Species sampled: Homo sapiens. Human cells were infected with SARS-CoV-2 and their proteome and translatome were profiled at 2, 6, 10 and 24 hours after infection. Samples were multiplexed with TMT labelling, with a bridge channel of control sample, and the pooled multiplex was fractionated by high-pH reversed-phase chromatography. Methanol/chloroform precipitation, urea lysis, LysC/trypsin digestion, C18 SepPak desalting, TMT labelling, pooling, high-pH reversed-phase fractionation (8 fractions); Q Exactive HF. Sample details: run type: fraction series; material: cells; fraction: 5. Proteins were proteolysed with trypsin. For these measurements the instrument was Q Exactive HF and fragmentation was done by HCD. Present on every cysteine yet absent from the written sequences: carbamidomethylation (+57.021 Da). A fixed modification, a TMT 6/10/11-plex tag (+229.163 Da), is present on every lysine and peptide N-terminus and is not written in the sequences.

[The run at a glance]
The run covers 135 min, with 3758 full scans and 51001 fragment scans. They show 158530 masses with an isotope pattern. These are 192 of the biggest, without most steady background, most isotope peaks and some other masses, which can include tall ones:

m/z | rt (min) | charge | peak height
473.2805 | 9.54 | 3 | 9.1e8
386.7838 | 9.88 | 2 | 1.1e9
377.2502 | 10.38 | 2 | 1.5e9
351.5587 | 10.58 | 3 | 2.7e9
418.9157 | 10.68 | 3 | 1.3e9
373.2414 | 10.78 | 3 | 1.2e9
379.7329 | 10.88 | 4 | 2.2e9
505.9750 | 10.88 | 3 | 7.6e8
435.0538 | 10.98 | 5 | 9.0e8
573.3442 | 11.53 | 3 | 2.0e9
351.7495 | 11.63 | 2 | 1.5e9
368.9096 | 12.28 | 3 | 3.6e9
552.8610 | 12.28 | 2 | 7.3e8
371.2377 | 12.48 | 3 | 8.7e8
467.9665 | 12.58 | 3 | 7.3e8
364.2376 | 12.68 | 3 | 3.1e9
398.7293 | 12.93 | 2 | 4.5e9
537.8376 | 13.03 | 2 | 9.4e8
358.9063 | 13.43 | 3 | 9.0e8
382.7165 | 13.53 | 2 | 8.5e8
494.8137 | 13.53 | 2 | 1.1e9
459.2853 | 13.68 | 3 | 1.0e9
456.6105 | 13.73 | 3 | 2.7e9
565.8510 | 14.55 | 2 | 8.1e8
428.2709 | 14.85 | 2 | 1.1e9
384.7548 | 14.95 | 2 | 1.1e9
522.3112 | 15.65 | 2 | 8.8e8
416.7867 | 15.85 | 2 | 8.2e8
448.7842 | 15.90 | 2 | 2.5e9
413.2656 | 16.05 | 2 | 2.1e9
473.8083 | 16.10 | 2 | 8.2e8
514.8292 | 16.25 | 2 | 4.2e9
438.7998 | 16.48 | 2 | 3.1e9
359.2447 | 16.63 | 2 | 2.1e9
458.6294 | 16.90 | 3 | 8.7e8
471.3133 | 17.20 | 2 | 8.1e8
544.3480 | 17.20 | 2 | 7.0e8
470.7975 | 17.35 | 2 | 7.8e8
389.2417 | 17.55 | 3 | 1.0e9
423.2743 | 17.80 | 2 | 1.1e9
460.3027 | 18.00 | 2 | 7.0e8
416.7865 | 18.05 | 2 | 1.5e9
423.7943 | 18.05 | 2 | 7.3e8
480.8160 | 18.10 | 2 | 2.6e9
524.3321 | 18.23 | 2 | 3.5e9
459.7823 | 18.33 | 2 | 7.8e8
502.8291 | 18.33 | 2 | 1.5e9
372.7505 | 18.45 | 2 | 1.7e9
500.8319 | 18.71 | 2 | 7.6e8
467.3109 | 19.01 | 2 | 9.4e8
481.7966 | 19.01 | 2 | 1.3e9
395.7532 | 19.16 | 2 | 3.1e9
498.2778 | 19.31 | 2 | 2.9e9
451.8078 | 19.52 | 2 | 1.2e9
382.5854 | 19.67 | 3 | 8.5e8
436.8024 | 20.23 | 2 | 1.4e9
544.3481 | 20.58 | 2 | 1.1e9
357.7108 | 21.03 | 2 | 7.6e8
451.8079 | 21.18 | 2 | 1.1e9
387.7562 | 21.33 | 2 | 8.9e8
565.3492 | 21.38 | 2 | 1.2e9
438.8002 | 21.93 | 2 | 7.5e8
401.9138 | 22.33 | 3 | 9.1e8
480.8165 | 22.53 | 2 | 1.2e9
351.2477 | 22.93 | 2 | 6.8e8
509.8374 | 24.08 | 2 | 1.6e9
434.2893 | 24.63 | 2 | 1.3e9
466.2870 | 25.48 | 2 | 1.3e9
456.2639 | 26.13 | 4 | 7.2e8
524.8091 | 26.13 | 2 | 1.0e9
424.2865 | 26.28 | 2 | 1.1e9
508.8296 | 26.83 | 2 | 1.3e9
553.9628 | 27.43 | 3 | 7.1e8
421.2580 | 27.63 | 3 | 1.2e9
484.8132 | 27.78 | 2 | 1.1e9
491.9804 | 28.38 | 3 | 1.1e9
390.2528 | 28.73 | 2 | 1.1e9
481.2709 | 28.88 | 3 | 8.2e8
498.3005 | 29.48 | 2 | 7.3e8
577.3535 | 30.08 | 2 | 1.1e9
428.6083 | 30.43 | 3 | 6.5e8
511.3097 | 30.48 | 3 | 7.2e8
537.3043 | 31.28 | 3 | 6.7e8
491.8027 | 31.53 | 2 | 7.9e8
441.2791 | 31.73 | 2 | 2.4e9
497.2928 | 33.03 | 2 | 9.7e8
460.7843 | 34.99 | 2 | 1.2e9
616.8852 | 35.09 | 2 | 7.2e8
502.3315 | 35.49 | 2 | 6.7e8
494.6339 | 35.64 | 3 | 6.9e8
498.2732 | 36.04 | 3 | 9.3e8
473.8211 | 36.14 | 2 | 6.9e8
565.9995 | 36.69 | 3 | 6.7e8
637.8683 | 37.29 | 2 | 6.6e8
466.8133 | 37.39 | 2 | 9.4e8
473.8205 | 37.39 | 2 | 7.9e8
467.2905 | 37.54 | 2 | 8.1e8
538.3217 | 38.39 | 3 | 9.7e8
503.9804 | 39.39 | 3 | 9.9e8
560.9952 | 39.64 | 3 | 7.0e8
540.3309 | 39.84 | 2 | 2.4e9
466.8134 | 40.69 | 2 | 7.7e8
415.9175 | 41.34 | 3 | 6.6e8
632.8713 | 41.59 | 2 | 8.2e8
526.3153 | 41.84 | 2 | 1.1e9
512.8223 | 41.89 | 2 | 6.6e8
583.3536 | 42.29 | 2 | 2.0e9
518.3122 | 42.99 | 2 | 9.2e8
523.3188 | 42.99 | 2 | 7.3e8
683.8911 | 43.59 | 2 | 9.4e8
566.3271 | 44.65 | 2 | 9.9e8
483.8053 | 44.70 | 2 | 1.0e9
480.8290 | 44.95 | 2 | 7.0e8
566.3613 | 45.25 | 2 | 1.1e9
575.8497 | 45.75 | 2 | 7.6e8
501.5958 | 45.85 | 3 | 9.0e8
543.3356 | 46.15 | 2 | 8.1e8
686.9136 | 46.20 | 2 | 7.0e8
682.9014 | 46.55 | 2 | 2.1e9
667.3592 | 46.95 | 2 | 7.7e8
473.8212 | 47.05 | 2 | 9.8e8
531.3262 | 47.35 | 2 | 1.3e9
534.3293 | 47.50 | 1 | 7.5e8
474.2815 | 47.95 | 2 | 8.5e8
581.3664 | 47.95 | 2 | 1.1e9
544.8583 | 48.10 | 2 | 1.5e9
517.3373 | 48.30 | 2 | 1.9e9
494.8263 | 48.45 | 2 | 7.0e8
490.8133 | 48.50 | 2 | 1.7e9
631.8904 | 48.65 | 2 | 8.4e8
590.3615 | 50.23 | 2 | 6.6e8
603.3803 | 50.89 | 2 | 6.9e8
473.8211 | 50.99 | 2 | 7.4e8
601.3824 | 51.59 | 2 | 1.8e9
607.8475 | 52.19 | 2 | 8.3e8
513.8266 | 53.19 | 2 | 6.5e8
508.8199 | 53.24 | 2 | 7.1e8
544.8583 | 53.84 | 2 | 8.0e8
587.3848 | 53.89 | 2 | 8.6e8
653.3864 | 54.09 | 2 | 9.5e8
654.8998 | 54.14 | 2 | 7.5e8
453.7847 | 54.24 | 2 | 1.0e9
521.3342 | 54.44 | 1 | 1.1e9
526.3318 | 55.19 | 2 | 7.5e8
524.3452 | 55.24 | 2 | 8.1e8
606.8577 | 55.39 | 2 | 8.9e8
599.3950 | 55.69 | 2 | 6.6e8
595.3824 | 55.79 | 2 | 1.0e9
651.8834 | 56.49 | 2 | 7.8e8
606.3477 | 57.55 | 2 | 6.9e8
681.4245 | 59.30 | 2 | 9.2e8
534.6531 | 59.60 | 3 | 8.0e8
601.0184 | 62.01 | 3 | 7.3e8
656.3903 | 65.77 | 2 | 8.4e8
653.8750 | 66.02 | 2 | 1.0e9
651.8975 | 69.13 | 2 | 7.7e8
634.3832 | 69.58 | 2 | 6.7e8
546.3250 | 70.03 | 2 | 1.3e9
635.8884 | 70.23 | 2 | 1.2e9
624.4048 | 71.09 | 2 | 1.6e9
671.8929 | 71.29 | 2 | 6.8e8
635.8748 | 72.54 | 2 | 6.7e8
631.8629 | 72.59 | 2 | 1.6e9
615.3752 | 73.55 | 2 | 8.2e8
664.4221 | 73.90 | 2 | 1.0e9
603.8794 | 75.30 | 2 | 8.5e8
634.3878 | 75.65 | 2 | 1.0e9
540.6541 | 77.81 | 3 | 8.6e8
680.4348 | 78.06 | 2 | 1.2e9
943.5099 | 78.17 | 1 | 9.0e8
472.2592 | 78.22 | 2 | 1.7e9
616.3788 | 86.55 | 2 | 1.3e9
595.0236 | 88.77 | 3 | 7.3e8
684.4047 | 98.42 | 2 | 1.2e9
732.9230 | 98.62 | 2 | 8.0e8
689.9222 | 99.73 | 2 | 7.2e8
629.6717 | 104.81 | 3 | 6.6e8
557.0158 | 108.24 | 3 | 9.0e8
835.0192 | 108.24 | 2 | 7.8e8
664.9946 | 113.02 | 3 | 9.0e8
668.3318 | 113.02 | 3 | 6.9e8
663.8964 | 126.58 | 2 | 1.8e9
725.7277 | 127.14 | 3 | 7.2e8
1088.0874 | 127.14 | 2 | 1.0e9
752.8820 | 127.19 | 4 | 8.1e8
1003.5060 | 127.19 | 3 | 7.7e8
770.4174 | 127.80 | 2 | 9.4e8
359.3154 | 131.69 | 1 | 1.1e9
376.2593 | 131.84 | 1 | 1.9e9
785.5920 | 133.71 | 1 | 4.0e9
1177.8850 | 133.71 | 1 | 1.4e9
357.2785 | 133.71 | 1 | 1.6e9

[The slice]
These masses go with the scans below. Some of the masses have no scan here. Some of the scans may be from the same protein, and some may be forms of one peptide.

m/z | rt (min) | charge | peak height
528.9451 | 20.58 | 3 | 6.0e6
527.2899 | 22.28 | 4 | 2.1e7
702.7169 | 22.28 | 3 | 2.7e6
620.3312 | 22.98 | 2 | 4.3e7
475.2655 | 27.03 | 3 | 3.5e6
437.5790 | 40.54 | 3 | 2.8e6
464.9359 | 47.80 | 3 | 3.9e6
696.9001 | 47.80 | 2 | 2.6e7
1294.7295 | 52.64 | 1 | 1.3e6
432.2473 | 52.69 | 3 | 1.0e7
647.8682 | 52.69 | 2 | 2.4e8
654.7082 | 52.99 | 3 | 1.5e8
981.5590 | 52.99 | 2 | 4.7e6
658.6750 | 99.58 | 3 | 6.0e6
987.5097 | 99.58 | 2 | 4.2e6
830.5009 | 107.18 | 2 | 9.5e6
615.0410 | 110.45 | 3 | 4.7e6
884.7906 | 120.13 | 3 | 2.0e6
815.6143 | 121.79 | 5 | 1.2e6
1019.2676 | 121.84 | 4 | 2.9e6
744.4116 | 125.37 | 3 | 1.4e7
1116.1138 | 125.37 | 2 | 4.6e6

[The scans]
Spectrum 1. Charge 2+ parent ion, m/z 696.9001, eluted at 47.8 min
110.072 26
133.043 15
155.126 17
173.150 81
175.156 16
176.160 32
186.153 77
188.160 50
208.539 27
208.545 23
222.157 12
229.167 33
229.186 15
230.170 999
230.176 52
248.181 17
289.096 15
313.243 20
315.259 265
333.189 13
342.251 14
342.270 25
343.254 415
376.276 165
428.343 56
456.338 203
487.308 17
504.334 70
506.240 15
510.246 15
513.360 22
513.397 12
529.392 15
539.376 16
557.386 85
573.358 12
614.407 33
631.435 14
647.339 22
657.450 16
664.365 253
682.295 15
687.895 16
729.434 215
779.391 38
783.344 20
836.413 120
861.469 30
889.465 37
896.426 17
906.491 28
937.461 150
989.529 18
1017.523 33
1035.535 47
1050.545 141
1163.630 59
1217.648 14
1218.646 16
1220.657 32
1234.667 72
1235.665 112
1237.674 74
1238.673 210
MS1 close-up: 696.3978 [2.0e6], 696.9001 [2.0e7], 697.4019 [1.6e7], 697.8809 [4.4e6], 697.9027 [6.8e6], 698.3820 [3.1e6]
Peptide: LLTGDCQK
Confidence: 99%
Peaks accounted for:
110.072 26 ?
133.043 15 imm. C(cam)
155.126 17 ?
173.150 81 ?
175.156 16 ?
176.160 32 ?
186.153 77 ?
188.160 50 ?
208.539 27 ?
208.545 23 ?
222.157 12 ?
229.167 33 ?
229.186 15 ?
230.170 999 whole tag
230.176 52 ?
248.181 17 ?
289.096 15 internal CQ
313.243 20 ?
315.259 265 a1
333.189 13 ?
342.251 14 ?
342.270 25 ?
343.254 415 b1
376.276 165 y1
428.343 56 a2
456.338 203 b2
487.308 17 y2-NH3
504.334 70 y2
506.240 15 ?
510.246 15 ?
513.360 22 ?
513.397 12 ?
529.392 15 a3
539.376 16 b3-H2O
557.386 85 b3
573.358 12 ?
614.407 33 b4
631.435 14 ?
647.339 22 y3-NH3
657.450 16 ?
664.365 253 y3
682.295 15 ?
687.895 16 precursor-H2O++
729.434 215 b5
779.391 38 y4
783.344 20 ?
836.413 120 y5
861.469 30 a6
889.465 37 b6
896.426 17 ?
906.491 28 ?
937.461 150 y6
989.529 18 a7
1017.523 33 b7
1035.535 47 ?
1050.545 141 y7
1163.630 59 ?
1217.648 14 ?
1218.646 16 ?
1220.657 32 ?
1234.667 72 ?
1235.665 112 ?
1237.674 74 ?
1238.673 210 ?

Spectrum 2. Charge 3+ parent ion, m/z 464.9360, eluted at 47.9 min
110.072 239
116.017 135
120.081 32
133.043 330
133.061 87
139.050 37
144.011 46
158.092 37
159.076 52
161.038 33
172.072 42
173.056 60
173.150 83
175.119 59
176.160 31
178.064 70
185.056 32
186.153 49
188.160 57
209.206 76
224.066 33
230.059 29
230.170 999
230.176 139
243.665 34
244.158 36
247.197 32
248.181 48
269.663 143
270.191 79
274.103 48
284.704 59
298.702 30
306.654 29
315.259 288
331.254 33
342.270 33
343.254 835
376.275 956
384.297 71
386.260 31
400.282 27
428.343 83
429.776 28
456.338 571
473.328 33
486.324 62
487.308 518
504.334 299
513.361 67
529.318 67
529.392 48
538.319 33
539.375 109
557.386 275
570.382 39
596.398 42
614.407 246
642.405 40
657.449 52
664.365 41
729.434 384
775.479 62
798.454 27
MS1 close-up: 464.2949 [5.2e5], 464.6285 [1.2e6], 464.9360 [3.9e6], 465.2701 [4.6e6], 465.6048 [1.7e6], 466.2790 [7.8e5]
The same neutral mass as scan 1, at another charge and at about the same time. Shared peaks include that scan's b1, b2, b3, b4, b5, y1, y2 and y3.
Peptide: LLTGDCQK
Confidence: 99%
Peaks accounted for:
110.072 239 ?
116.017 135 ?
120.081 32 ?
133.043 330 imm. C(cam)
133.061 87 ?
139.050 37 ?
144.011 46 ?
158.092 37 ?
159.076 52 internal TG
161.038 33 ?
172.072 42 ?
173.056 60 internal GD
173.150 83 ?
175.119 59 ?
176.160 31 ?
178.064 70 ?
185.056 32 ?
186.153 49 ?
188.160 57 ?
209.206 76 ?
224.066 33 ?
230.059 29 ?
230.170 999 whole tag
230.176 139 ?
243.665 34 ?
244.158 36 y2-NH3++
247.197 32 ?
248.181 48 ?
269.663 143 ?
270.191 79 ?
274.103 48 internal TGD
284.704 59 ?
298.702 30 ?
306.654 29 ?
315.259 288 a1
331.254 33 ?
342.270 33 ?
343.254 835 b1
376.275 956 y1
384.297 71 ?
386.260 31 ?
400.282 27 ?
428.343 83 a2
429.776 28 ?
456.338 571 b2
473.328 33 ?
486.324 62 y2-H2O
487.308 518 y2-NH3
504.334 299 y2
513.361 67 ?
529.318 67 ?
529.392 48 a3
538.319 33 ?
539.375 109 b3-H2O
557.386 275 b3
570.382 39 ?
596.398 42 b4-H2O
614.407 246 b4
642.405 40 ?
657.449 52 ?
664.365 41 y3
729.434 384 b5
775.479 62 ?
798.454 27 ?

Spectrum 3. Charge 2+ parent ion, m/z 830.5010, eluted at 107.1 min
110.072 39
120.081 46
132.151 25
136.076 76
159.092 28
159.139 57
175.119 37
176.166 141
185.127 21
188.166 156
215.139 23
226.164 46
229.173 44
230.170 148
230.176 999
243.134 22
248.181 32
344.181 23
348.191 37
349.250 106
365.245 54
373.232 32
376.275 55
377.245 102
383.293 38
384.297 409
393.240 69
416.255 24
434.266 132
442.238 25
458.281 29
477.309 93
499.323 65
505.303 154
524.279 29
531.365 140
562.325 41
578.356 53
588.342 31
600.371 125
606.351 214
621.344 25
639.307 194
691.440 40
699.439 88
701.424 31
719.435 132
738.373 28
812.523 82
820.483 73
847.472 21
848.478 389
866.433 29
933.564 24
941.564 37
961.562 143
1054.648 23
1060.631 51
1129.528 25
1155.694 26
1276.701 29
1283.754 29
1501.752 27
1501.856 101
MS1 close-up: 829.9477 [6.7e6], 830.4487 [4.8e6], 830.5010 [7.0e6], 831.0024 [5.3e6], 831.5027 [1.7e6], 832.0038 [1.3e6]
Peptide: no confident match

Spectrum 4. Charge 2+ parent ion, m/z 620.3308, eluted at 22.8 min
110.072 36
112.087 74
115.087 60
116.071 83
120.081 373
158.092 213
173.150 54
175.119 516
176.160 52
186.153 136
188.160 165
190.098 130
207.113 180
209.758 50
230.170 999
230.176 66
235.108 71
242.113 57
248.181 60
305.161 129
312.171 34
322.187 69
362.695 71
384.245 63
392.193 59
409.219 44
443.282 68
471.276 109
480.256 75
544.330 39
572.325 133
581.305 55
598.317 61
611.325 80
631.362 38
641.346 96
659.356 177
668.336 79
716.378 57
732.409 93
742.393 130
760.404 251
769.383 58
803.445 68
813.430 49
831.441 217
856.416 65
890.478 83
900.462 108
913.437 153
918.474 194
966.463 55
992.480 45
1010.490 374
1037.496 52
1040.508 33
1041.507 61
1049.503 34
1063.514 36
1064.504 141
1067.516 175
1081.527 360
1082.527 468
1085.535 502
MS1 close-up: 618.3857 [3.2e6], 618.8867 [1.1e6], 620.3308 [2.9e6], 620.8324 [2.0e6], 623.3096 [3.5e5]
Peptide: PGSTSTASFR
Confidence: 99%
Peaks accounted for:
110.072 36 ?
112.087 74 imm. R-NH3
115.087 60 ?
116.071 83 ?
120.081 373 imm. F
158.092 213 y1-NH3
173.150 54 ?
175.119 516 y1
176.160 52 ?
186.153 136 ?
188.160 165 ?
190.098 130 ?
207.113 180 internal SF-CO
209.758 50 ?
230.170 999 whole tag
230.176 66 ?
235.108 71 internal SF
242.113 57 ?
248.181 60 ?
305.161 129 y2-NH3
312.171 34 ?
322.187 69 y2
362.695 71 ?
384.245 63 b2
392.193 59 y3-NH3
409.219 44 y3
443.282 68 a3
471.276 109 b3
480.256 75 y4
544.330 39 a4
572.325 133 b4
581.305 55 y5
598.317 61 ?
611.325 80 precursor-H2O++
631.362 38 a5
641.346 96 b5-H2O
659.356 177 b5
668.336 79 y6
716.378 57 ?
732.409 93 a6
742.393 130 b6-H2O
760.404 251 b6
769.383 58 y7
803.445 68 a7
813.430 49 b7-H2O
831.441 217 b7
856.416 65 y8
890.478 83 a8
900.462 108 b8-H2O
913.437 153 y9
918.474 194 b8
966.463 55 ?
992.480 45 ?
1010.490 374 ?
1037.496 52 ?
1040.508 33 ?
1041.507 61 ?
1049.503 34 ?
1063.514 36 ?
1064.504 141 ?
1067.516 175 ?
1081.527 360 ?
1082.527 468 ?
1085.535 502 ?

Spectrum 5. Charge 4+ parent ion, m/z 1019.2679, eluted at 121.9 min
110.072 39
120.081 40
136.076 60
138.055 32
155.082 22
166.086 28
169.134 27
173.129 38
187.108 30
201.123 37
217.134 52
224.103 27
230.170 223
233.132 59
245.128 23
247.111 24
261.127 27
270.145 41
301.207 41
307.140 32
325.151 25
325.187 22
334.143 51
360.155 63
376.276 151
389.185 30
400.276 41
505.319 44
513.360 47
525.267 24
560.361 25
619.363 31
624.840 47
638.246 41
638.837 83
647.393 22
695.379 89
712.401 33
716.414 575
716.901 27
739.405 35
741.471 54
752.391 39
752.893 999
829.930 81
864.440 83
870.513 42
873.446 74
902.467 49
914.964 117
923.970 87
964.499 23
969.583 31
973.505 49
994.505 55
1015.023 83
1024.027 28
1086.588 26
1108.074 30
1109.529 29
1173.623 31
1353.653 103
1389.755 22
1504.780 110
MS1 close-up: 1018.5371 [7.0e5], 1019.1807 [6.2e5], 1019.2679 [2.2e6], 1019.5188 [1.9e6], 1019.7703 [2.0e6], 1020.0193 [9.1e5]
Peptide: YCVRPNSGIIDPGSTVTVSVM(ox)LQPFDYDPNEK as its M+1 isotope
Confidence: 90%
Peaks accounted for:
110.072 39 ?
120.081 40 imm. F
136.076 60 imm. Y
138.055 32 ?
155.082 22 internal PG
166.086 28 ?
169.134 27 ?
173.129 38 internal TV-CO
187.108 30 internal VS
201.123 37 internal TV
217.134 52 internal PF-CO
224.103 27 ?
230.170 223 whole tag
233.132 59 internal M(ox)L-CO
245.128 23 internal PF
247.111 24 internal VM(ox)
261.127 27 internal M(ox)L
270.145 41 ?
301.207 41 ?
307.140 32 ?
325.151 25 ?
325.187 22 ?
334.143 51 internal SVM(ox)
360.155 63 internal PFD
376.276 151 y1
389.185 30 internal M(ox)LQ
400.276 41 ?
505.319 44 y2
513.360 47 ?
525.267 24 a2
560.361 25 ?
619.363 31 y3
624.840 47 ?
638.246 41 internal PFDYD
638.837 83 b9++
647.393 22 ?
695.379 89 b10++
712.401 33 ?
716.414 575 y4
716.901 27 ?
739.405 35 ?
741.471 54 ?
752.391 39 ?
752.893 999 b11++
829.930 81 b13++
864.440 83 b14-H2O++
870.513 42 ?
873.446 74 b14++
902.467 49 ?
914.964 117 b15-H2O++
923.970 87 b15++
964.499 23 b16-H2O++
969.583 31 ?
973.505 49 b16++
994.505 55 y6
1015.023 83 b17-H2O++
1024.027 28 b17++
1086.588 26 ?
1108.074 30 b19-H2O++
1109.529 29 y7
1173.623 31 ?
1353.653 103 y9
1389.755 22 b10
1504.780 110 b11

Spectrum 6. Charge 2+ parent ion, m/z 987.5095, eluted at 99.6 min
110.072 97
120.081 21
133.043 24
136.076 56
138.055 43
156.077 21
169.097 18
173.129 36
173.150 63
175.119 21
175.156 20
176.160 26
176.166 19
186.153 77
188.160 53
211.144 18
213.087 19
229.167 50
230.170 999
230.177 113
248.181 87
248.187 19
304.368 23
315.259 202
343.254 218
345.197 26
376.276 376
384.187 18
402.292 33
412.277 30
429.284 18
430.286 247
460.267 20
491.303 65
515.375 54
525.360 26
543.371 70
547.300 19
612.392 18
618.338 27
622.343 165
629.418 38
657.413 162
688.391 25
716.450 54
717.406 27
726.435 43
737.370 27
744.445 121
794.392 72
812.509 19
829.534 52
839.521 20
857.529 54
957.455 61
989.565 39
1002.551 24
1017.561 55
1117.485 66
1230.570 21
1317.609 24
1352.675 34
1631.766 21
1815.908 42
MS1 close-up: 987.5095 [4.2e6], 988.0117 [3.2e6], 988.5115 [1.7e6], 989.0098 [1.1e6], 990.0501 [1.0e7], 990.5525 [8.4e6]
Peptide: ISLNSLCYGDMDK
Confidence: 99%
Peaks accounted for:
110.072 97 ?
120.081 21 ?
133.043 24 imm. C(cam)
136.076 56 imm. Y
138.055 43 ?
156.077 21 ?
169.097 18 ?
173.129 36 ?
173.150 63 ?
175.119 21 ?
175.156 20 ?
176.160 26 ?
176.166 19 ?
186.153 77 ?
188.160 53 ?
211.144 18 ?
213.087 19 ?
229.167 50 ?
230.170 999 whole tag
230.177 113 ?
248.181 87 ?
248.187 19 ?
304.368 23 ?
315.259 202 a1
343.254 218 b1
345.197 26 ?
376.276 376 y1
384.187 18 ?
402.292 33 a2
412.277 30 b2-H2O
429.284 18 ?
430.286 247 b2
460.267 20 ?
491.303 65 y2
515.375 54 a3
525.360 26 b3-H2O
543.371 70 b3
547.300 19 ?
612.392 18 ?
618.338 27 ?
622.343 165 y3
629.418 38 a4
657.413 162 b4
688.391 25 ?
716.450 54 a5
717.406 27 ?
726.435 43 b5-H2O
737.370 27 y4
744.445 121 b5
794.392 72 y5
812.509 19 ?
829.534 52 a6
839.521 20 b6-H2O
857.529 54 b6
957.455 61 y6
989.565 39 a7
1002.551 24 ?
1017.561 55 b7
1117.485 66 y7
1230.570 21 y8
1317.609 24 y9
1352.675 34 b10
1631.766 21 y12
1815.908 42 ?

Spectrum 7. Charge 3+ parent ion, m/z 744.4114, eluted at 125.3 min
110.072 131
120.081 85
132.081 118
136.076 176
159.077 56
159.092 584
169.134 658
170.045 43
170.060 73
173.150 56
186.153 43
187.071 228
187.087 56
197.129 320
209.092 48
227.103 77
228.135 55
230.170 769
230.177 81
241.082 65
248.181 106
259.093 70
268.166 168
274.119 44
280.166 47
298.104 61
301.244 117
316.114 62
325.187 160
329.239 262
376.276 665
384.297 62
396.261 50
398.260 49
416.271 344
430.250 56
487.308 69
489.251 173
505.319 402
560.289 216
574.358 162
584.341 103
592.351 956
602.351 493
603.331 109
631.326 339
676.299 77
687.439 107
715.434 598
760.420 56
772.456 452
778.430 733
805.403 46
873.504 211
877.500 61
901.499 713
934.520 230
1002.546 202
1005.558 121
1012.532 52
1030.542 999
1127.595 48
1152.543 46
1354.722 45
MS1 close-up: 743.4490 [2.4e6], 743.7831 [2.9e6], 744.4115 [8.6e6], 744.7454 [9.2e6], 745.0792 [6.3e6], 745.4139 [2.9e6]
Peptide: VSWLGEEPVAGVWSEK
Confidence: 99%
Peaks accounted for:
110.072 131 ?
120.081 85 ?
132.081 118 ?
136.076 176 ?
159.077 56 internal GE-CO
159.092 584 imm. W
169.134 658 internal PV-CO
170.045 43 ?
170.060 73 ?
173.150 56 ?
186.153 43 ?
187.071 228 internal GE
187.087 56 ?
197.129 320 internal PV
209.092 48 internal EP-H2O
227.103 77 internal EP
228.135 55 internal VAG
230.170 769 whole tag
230.177 81 ?
241.082 65 internal EE-H2O
248.181 106 ?
259.093 70 internal EE
268.166 168 internal PVA
274.119 44 internal SW
280.166 47 ?
298.104 61 internal GEE-H2O
301.244 117 a1
316.114 62 internal GEE
325.187 160 internal PVAG
329.239 262 b1
376.276 665 y1
384.297 62 ?
396.261 50 ?
398.260 49 b2-H2O
416.271 344 b2
430.250 56 y5-H2O++
487.308 69 y2-H2O
489.251 173 ?
505.319 402 y2
560.289 216 ?
574.358 162 a3
584.341 103 b3-H2O
592.351 956 y3
602.351 493 b3
603.331 109 ?
631.326 339 ?
676.299 77 ?
687.439 107 a4
715.434 598 b4
760.420 56 y4-H2O
772.456 452 b5
778.430 733 y4
805.403 46 ?
873.504 211 a6
877.500 61 y5
901.499 713 b6
934.520 230 y6
1002.546 202 a7
1005.558 121 y7
1012.532 52 b7-H2O
1030.542 999 b7
1127.595 48 b8
1152.543 46 ?
1354.722 45 b11

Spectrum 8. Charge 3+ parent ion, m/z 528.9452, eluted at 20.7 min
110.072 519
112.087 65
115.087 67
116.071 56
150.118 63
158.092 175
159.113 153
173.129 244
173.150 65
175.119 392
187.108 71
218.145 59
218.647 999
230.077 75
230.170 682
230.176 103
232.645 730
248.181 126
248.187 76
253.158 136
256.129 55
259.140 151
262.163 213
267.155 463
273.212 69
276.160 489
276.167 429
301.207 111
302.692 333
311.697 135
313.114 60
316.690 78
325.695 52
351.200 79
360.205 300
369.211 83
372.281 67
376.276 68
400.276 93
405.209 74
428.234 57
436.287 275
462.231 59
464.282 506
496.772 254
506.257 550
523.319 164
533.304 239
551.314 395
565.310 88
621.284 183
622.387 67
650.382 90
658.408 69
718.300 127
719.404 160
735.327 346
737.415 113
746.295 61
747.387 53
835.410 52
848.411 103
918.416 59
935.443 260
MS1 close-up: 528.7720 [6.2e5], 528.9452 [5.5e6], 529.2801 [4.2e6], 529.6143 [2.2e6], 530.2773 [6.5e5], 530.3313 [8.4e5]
Peptide: PHSVSLNDTETR
Confidence: 99%
Peaks accounted for:
110.072 519 imm. H
112.087 65 imm. R-NH3
115.087 67 ?
116.071 56 ?
150.118 63 ?
158.092 175 y1-NH3
159.113 153 internal SV-CO
173.129 244 ?
173.150 65 ?
175.119 392 y1
187.108 71 internal SV
218.145 59 ?
218.647 999 ?
230.077 75 internal ND
230.170 682 whole tag
230.176 103 ?
232.645 730 b2++
248.181 126 ?
248.187 76 ?
253.158 136 ?
256.129 55 ?
259.140 151 y2-NH3
262.163 213 ?
267.155 463 b3-H2O++
273.212 69 ?
276.160 489 b3++
276.167 429 y2
301.207 111 ?
302.692 333 ?
311.697 135 ?
313.114 60 ?
316.690 78 b4-H2O++
325.695 52 b4++
351.200 79 ?
360.205 300 b5-H2O++
369.211 83 b5++
372.281 67 ?
376.276 68 ?
400.276 93 ?
405.209 74 y3
428.234 57 ?
436.287 275 a2
462.231 59 ?
464.282 506 b2
496.772 254 ?
506.257 550 y4
523.319 164 a3
533.304 239 b3-H2O
551.314 395 b3
565.310 88 ?
621.284 183 y5
622.387 67 a4
650.382 90 b4
658.408 69 ?
718.300 127 y6-NH3
719.404 160 b5-H2O
735.327 346 y6
737.415 113 b5
746.295 61 ?
747.387 53 ?
835.410 52 ?
848.411 103 y7
918.416 59 y8-NH3
935.443 260 y8

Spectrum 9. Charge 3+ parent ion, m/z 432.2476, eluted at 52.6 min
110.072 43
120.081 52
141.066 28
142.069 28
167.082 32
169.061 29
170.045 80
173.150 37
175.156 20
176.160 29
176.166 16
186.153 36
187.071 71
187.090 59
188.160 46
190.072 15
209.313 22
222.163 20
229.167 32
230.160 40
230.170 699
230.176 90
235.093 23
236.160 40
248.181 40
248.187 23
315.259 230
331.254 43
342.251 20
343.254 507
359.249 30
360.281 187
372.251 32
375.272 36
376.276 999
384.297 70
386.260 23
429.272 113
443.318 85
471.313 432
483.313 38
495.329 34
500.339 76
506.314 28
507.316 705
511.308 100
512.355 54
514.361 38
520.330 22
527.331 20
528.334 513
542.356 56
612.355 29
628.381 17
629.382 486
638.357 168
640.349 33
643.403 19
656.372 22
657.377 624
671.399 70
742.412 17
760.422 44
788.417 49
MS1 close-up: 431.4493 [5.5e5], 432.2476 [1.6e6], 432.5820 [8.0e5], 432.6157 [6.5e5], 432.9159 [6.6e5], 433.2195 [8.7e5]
Peptide: LQGEMMK
Confidence: 99%
Peaks accounted for:
110.072 43 ?
120.081 52 ?
141.066 28 ?
142.069 28 ?
167.082 32 ?
169.061 29 internal GE-H2O
170.045 80 ?
173.150 37 ?
175.156 20 ?
176.160 29 ?
176.166 16 ?
186.153 36 ?
187.071 71 internal GE
187.090 59 ?
188.160 46 ?
190.072 15 ?
209.313 22 ?
222.163 20 ?
229.167 32 ?
230.160 40 ?
230.170 699 whole tag
230.176 90 ?
235.093 23 ?
236.160 40 ?
248.181 40 ?
248.187 23 ?
315.259 230 a1
331.254 43 ?
342.251 20 ?
343.254 507 b1
359.249 30 y1-NH3
360.281 187 ?
372.251 32 ?
375.272 36 ?
376.276 999 y1
384.297 70 ?
386.260 23 ?
429.272 113 ?
443.318 85 a2
471.313 432 b2
483.313 38 ?
495.329 34 ?
500.339 76 a3
506.314 28 ?
507.316 705 y2
511.308 100 b3-NH3
512.355 54 ?
514.361 38 ?
520.330 22 ?
527.331 20 ?
528.334 513 b3
542.356 56 ?
612.355 29 ?
628.381 17 ?
629.382 486 a4
638.357 168 y3
640.349 33 b4-NH3
643.403 19 ?
656.372 22 ?
657.377 624 b4
671.399 70 ?
742.412 17 ?
760.422 44 a5
788.417 49 b5

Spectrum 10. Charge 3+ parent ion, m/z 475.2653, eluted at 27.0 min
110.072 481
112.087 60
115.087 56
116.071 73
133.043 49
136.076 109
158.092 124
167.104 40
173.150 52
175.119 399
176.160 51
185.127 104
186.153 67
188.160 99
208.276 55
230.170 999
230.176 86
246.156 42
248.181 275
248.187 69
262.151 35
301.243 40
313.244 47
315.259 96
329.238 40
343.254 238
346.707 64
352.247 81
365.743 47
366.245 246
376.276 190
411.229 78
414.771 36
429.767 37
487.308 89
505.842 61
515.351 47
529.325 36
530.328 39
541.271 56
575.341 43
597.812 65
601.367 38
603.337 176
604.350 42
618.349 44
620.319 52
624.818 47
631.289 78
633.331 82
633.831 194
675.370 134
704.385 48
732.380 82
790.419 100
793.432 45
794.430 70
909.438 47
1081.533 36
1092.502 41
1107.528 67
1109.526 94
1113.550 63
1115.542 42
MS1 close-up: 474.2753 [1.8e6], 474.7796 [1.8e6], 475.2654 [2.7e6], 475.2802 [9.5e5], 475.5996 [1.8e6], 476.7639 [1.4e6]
Peptide: LMEECKR
Confidence: 90%
Peaks accounted for:
110.072 481 ?
112.087 60 imm. R-NH3
115.087 56 ?
116.071 73 ?
133.043 49 imm. C(cam)
136.076 109 ?
158.092 124 y1-NH3
167.104 40 ?
173.150 52 ?
175.119 399 y1
176.160 51 ?
185.127 104 ?
186.153 67 ?
188.160 99 ?
208.276 55 ?
230.170 999 whole tag
230.176 86 ?
246.156 42 ?
248.181 275 ?
248.187 69 ?
262.151 35 ?
301.243 40 ?
313.244 47 ?
315.259 96 a1
329.238 40 ?
343.254 238 b1
346.707 64 y3++
352.247 81 ?
365.743 47 ?
366.245 246 ?
376.276 190 ?
411.229 78 y4++
414.771 36 ?
429.767 37 ?
487.308 89 ?
505.842 61 ?
515.351 47 y2-NH3
529.325 36 ?
530.328 39 ?
541.271 56 y6++
575.341 43 a3
597.812 65 ?
601.367 38 ?
603.337 176 b3
604.350 42 ?
618.349 44 ?
620.319 52 ?
624.818 47 ?
631.289 78 ?
633.331 82 ?
633.831 194 ?
675.370 134 ?
704.385 48 a4
732.380 82 b4
790.419 100 ?
793.432 45 ?
794.430 70 ?
909.438 47 ?
1081.533 36 y6
1092.502 41 ?
1107.528 67 ?
1109.526 94 ?
1113.550 63 ?
1115.542 42 ?
Apparently also in the isolation window: VTGMGVR (2+), giving 487.308 [b3]; 618.349 [b4]; 620.319 [y6]; 675.370 [b5]

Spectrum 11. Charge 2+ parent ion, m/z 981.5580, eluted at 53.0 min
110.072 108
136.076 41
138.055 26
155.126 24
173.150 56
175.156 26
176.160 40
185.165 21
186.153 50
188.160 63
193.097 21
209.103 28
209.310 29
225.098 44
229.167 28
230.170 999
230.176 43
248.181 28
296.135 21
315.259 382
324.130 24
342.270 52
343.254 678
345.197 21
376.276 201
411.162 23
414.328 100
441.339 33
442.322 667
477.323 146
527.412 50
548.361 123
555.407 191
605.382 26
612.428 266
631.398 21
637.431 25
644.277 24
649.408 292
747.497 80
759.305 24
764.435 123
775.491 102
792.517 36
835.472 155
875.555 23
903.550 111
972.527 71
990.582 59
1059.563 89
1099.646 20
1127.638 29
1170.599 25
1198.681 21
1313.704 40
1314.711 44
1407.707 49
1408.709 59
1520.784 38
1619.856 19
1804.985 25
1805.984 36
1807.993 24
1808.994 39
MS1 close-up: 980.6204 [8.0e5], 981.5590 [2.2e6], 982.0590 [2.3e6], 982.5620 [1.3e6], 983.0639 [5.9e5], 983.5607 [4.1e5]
Peptide: IVIGYQSHADTATK
Confidence: 99%
Peaks accounted for:
110.072 108 imm. H
136.076 41 imm. Y
138.055 26 ?
155.126 24 ?
173.150 56 ?
175.156 26 ?
176.160 40 ?
185.165 21 ?
186.153 50 ?
188.160 63 ?
193.097 21 ?
209.103 28 internal HA
209.310 29 ?
225.098 44 internal SH
229.167 28 ?
230.170 999 whole tag
230.176 43 ?
248.181 28 ?
296.135 21 internal SHA
315.259 382 a1
324.130 24 internal HAD
342.270 52 ?
343.254 678 b1
345.197 21 ?
376.276 201 y1
411.162 23 internal SHAD
414.328 100 a2
441.339 33 ?
442.322 667 b2
477.323 146 y2
527.412 50 a3
548.361 123 y3
555.407 191 b3
605.382 26 ?
612.428 266 b4
631.398 21 y4-H2O
637.431 25 ?
644.277 24 ?
649.408 292 y4
747.497 80 a5
759.305 24 ?
764.435 123 y5
775.491 102 b5
792.517 36 ?
835.472 155 y6
875.555 23 a6
903.550 111 b6
972.527 71 y7
990.582 59 b7
1059.563 89 y8
1099.646 20 a8
1127.638 29 b8
1170.599 25 y9-NH3
1198.681 21 b9
1313.704 40 b10
1314.711 44 b10 isotope
1407.707 49 y11
1408.709 59 y11 isotope
1520.784 38 y12
1619.856 19 y13
1804.985 25 ?
1805.984 36 ?
1807.993 24 ?
1808.994 39 ?

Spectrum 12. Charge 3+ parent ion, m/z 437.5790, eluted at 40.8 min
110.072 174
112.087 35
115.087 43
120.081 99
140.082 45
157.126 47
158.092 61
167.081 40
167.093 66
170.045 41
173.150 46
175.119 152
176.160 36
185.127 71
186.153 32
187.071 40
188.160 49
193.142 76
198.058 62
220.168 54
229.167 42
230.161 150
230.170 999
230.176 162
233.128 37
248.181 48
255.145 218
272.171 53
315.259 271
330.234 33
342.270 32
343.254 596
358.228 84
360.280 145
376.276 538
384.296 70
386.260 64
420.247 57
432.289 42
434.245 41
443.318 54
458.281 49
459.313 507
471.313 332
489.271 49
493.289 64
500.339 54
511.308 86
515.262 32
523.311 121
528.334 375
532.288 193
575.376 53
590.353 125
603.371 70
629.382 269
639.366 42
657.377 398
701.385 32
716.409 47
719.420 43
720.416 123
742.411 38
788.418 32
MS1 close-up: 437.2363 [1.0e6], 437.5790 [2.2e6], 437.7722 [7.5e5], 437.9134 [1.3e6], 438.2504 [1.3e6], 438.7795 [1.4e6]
Against scan 9, the neutral mass is about 15.99 Da heavier. Recurring here: that scan's b1, b2, b3, b4, b5 and y1. Moved by the same mass: scan 9's y2 to 523.311.
Peptide: LQGEMM(ox)K
Confidence: 99%
Peaks accounted for:
110.072 174 ?
112.087 35 ?
115.087 43 ?
120.081 99 ?
140.082 45 ?
157.126 47 ?
158.092 61 ?
167.081 40 ?
167.093 66 ?
170.045 41 ?
173.150 46 ?
175.119 152 ?
176.160 36 ?
185.127 71 ?
186.153 32 ?
187.071 40 ?
188.160 49 ?
193.142 76 ?
198.058 62 ?
220.168 54 ?
229.167 42 ?
230.161 150 ?
230.170 999 whole tag
230.176 162 ?
233.128 37 ?
248.181 48 ?
255.145 218 ?
272.171 53 ?
315.259 271 a1
330.234 33 ?
342.270 32 ?
343.254 596 b1
358.228 84 ?
360.280 145 ?
376.276 538 y1
384.296 70 ?
386.260 64 ?
420.247 57 ?
432.289 42 ?
434.245 41 ?
443.318 54 a2
458.281 49 ?
459.313 507 y2-CH4SO
471.313 332 b2
489.271 49 ?
493.289 64 ?
500.339 54 a3
511.308 86 b3-NH3
515.262 32 ?
523.311 121 y2
528.334 375 b3
532.288 193 ?
575.376 53 ?
590.353 125 y3-CH4SO
603.371 70 ?
629.382 269 a4
639.366 42 b4-H2O
657.377 398 b4
701.385 32 ?
716.409 47 ?
719.420 43 ?
720.416 123 ?
742.411 38 ?
788.418 32 b5

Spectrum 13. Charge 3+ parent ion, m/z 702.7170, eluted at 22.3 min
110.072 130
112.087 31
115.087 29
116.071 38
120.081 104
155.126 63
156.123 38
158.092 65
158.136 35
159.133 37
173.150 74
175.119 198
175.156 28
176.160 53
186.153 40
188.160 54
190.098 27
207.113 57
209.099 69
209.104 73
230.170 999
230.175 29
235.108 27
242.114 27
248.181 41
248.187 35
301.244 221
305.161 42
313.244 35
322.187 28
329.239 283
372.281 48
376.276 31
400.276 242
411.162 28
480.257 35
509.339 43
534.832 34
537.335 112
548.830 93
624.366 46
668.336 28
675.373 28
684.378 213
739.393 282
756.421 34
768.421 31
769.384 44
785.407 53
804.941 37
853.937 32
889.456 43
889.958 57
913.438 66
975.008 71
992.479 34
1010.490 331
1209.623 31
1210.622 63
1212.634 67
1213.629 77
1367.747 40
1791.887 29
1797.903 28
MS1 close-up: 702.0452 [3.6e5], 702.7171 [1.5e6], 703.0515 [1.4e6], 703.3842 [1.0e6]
Against scan 4, this peptide measures about 866.48 Da heavier. Shared peaks include that scan's y1, y2, y4, y6, y7 and y9.
Peptide: VAHSDKPGSTSTASFR
Confidence: 99%
Peaks accounted for:
110.072 130 imm. H
112.087 31 imm. R-NH3
115.087 29 ?
116.071 38 ?
120.081 104 imm. F
155.126 63 ?
156.123 38 ?
158.092 65 y1-NH3
158.136 35 ?
159.133 37 ?
173.150 74 ?
175.119 198 y1
175.156 28 ?
176.160 53 ?
186.153 40 ?
188.160 54 ?
190.098 27 ?
207.113 57 internal SF-CO
209.099 69 ?
209.104 73 internal AH
230.170 999 whole tag
230.175 29 ?
235.108 27 internal SF
242.114 27 internal PGS
248.181 41 ?
248.187 35 ?
301.244 221 a1
305.161 42 y2-NH3
313.244 35 ?
322.187 28 y2
329.239 283 b1
372.281 48 a2
376.276 31 ?
400.276 242 b2
411.162 28 internal AHSD
480.257 35 y4
509.339 43 a3
534.832 34 ?
537.335 112 b3
548.830 93 b6++
624.366 46 b4
668.336 28 y6
675.373 28 y11-H2O++
684.378 213 y11++
739.393 282 b5
756.421 34 ?
768.421 31 ?
769.384 44 y7
785.407 53 y13++
804.941 37 b12-H2O++
853.937 32 y14++
889.456 43 y15++
889.958 57 y15++ isotope
913.438 66 y9
975.008 71 ?
992.479 34 y10-H2O
1010.490 331 y10
1209.623 31 ?
1210.622 63 ?
1212.634 67 ?
1213.629 77 ?
1367.747 40 y11
1791.887 29 ?
1797.903 28 ?

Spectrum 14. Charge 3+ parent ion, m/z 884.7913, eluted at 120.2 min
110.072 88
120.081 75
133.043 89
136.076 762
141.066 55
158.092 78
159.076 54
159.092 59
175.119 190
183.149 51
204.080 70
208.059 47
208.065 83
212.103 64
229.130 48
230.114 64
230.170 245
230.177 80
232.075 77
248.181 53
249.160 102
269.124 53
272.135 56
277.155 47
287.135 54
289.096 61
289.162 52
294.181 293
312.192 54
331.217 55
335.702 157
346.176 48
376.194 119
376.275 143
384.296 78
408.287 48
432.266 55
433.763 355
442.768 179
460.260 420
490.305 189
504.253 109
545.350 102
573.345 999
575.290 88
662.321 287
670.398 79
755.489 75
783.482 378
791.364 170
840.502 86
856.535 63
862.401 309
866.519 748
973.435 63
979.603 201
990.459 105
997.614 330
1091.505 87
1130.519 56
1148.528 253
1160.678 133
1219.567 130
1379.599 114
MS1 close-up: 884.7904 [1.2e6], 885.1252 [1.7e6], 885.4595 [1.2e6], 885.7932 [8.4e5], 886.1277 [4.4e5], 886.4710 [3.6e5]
Peptide: TELPLTLYLCAGTQAESAQSNR
Confidence: 99%
Peaks accounted for:
110.072 88 ?
120.081 75 ?
133.043 89 imm. C(cam)
136.076 762 imm. Y
141.066 55 internal GT-H2O
158.092 78 y1-NH3
159.076 54 internal GT
159.092 59 ?
175.119 190 y1
183.149 51 ?
204.080 70 internal CA-CO
208.059 47 ?
208.065 83 ?
212.103 64 internal TQ-H2O
229.130 48 ?
230.114 64 internal TQ
230.170 245 whole tag
230.177 80 ?
232.075 77 internal CA
248.181 53 ?
249.160 102 internal LY-CO
269.124 53 internal GTQ-H2O
272.135 56 y2-NH3
277.155 47 internal LY
287.135 54 internal GTQ
289.096 61 internal CAG
289.162 52 y2
294.181 293 internal PLT-H2O
312.192 54 internal PLT
331.217 55 b1
335.702 157 ?
346.176 48 ?
376.194 119 y3
376.275 143 ?
384.296 78 ?
408.287 48 ?
432.266 55 a2
433.763 355 ?
442.768 179 ?
460.260 420 b2
490.305 189 ?
504.253 109 y4
545.350 102 a3
573.345 999 b3
575.290 88 y5
662.321 287 y6
670.398 79 b4
755.489 75 a5
783.482 378 b5
791.364 170 y7
840.502 86 ?
856.535 63 ?
862.401 309 y8
866.519 748 b6-H2O
973.435 63 y9-NH3
979.603 201 b7-H2O
990.459 105 y9
997.614 330 b7
1091.505 87 y10
1130.519 56 y11-H2O
1148.528 253 y11
1160.678 133 b8
1219.567 130 y12
1379.599 114 y13

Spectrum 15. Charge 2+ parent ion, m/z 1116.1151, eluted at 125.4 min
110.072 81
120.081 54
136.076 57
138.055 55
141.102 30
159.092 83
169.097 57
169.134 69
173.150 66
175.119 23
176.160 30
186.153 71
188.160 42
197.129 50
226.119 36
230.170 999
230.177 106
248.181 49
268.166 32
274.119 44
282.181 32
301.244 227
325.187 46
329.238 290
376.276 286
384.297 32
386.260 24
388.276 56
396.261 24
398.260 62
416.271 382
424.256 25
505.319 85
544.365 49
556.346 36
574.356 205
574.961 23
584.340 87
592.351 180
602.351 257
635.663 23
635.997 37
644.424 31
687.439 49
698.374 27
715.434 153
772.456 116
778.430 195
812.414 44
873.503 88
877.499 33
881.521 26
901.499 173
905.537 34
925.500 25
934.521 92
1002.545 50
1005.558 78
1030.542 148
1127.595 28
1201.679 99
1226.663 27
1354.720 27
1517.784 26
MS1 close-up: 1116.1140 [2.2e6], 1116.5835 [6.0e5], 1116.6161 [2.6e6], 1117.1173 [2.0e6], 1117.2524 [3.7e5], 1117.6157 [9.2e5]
The same neutral mass as scan 7, at another charge and at about the same time. Shared peaks include scan 7's b11, y1, y2, y3, y4, y5, y6 and y7.
Peptide: VSWLGEEPVAGVWSEK
Confidence: 99%
Peaks accounted for:
110.072 81 ?
120.081 54 ?
136.076 57 ?
138.055 55 ?
141.102 30 ?
159.092 83 imm. W
169.097 57 ?
169.134 69 internal PV-CO
173.150 66 ?
175.119 23 ?
176.160 30 ?
186.153 71 ?
188.160 42 ?
197.129 50 internal PV
226.119 36 ?
230.170 999 whole tag
230.177 106 ?
248.181 49 ?
268.166 32 internal PVA
274.119 44 internal SW
282.181 32 ?
301.244 227 a1
325.187 46 internal PVAG
329.238 290 b1
376.276 286 y1
384.297 32 ?
386.260 24 ?
388.276 56 a2
396.261 24 ?
398.260 62 b2-H2O
416.271 382 b2
424.256 25 internal PVAGV
505.319 85 y2
544.365 49 ?
556.346 36 ?
574.356 205 a3
574.961 23 ?
584.340 87 b3-H2O
592.351 180 y3
602.351 257 b3
635.663 23 ?
635.997 37 ?
644.424 31 ?
687.439 49 a4
698.374 27 ?
715.434 153 b4
772.456 116 b5
778.430 195 y4
812.414 44 ?
873.503 88 a6
877.499 33 y5
881.521 26 ?
901.499 173 b6
905.537 34 ?
925.500 25 ?
934.521 92 y6
1002.545 50 a7
1005.558 78 y7
1030.542 148 b7
1127.595 28 b8
1201.679 99 y9
1226.663 27 b9
1354.720 27 b11
1517.784 26 ?

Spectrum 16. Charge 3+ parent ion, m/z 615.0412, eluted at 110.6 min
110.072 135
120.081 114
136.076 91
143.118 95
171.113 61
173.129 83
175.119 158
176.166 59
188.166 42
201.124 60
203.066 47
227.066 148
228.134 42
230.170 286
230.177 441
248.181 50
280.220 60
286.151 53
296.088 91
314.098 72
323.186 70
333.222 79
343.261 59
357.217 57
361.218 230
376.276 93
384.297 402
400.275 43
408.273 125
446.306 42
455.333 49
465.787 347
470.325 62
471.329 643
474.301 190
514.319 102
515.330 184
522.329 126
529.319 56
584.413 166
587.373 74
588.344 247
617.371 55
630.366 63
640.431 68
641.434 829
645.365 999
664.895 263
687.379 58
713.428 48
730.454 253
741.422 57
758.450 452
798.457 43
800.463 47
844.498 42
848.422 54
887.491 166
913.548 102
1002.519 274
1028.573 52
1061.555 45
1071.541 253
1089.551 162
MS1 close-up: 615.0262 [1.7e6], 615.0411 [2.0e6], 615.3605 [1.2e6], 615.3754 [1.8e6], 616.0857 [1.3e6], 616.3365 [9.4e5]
Peptide: KIDDLIGDLVQR
Confidence: 99%
Peaks accounted for:
110.072 135 ?
120.081 114 ?
136.076 91 ?
143.118 95 ?
171.113 61 ?
173.129 83 ?
175.119 158 y1
176.166 59 ?
188.166 42 ?
201.124 60 ?
203.066 47 ?
227.066 148 ?
228.134 42 ?
230.170 286 whole tag
230.177 441 ?
248.181 50 ?
280.220 60 ?
286.151 53 y2-NH3
296.088 91 ?
314.098 72 ?
323.186 70 ?
333.222 79 ?
343.261 59 ?
357.217 57 ?
361.218 230 ?
376.276 93 ?
384.297 402 ?
400.275 43 ?
408.273 125 b3++
446.306 42 ?
455.333 49 ?
465.787 347 b4++
470.325 62 ?
471.329 643 ?
474.301 190 ?
514.319 102 ?
515.330 184 y4
522.329 126 b5++
529.319 56 ?
584.413 166 ?
587.373 74 ?
588.344 247 ?
617.371 55 ?
630.366 63 ?
640.431 68 ?
641.434 829 ?
645.365 999 ?
664.895 263 b8++
687.379 58 y6
713.428 48 ?
730.454 253 ?
741.422 57 ?
758.450 452 ?
798.457 43 ?
800.463 47 y7
844.498 42 ?
848.422 54 ?
887.491 166 ?
913.548 102 y8
1002.519 274 ?
1028.573 52 y9
1061.555 45 ?
1071.541 253 ?
1089.551 162 ?

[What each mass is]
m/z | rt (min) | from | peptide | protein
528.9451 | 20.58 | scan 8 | PHSVSLNDTETR | VAPA
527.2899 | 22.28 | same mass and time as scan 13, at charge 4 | VAHSDKPGSTSTASFR | VAPA
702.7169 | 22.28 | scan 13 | VAHSDKPGSTSTASFR | VAPA
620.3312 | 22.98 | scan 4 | PGSTSTASFR | VAPA
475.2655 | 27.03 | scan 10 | LMEECKR | VAPA
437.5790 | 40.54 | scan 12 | LQGEMM(ox)K | VAPA
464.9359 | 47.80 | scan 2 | LLTGDCQK | GRWD1
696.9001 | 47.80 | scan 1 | LLTGDCQK | GRWD1
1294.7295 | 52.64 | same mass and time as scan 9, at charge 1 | LQGEMMK | VAPA
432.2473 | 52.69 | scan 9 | LQGEMMK | VAPA
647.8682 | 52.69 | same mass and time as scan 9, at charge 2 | LQGEMMK | VAPA
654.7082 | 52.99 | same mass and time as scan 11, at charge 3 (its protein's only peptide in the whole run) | IVIGYQSHADTATK | EIF4E (rests on one peptide)
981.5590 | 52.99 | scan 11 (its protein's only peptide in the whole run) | IVIGYQSHADTATK | EIF4E (rests on one peptide)
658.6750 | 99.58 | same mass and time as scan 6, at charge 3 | ISLNSLCYGDMDK | CPNE3
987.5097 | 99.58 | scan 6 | ISLNSLCYGDMDK | CPNE3
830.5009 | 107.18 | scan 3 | no label | -
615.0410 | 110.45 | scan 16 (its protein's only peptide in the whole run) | KIDDLIGDLVQR | ENPP4 (rests on one peptide)
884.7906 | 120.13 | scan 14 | TELPLTLYLCAGTQAESAQSNR | GRWD1
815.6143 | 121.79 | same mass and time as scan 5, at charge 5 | YCVRPNSGIIDPGSTVTVSVM(ox)LQPFDYDPNEK as its M+1 isotope | VAPA
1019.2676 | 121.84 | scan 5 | YCVRPNSGIIDPGSTVTVSVM(ox)LQPFDYDPNEK as its M+1 isotope | VAPA
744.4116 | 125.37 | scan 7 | VSWLGEEPVAGVWSEK | GRWD1
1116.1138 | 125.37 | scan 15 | VSWLGEEPVAGVWSEK | GRWD1

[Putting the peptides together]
- Scans 1, 2, 7, 14 and 15: 3 peptides of Glutamate-rich WD repeat-containing protein 1 (GRWD1, Q9BQ67). These scans cover residues 81-102, 157-172 and 230-237 of its 446 residues.
- Scans 4, 5, 8, 9, 10, 12 and 13: 6 peptides of Vesicle-associated membrane protein-associated protein A (VAPA, Q9P0L0). These scans cover residues 59-90, 162-173, 175-188 and 206-221 of its 249 residues.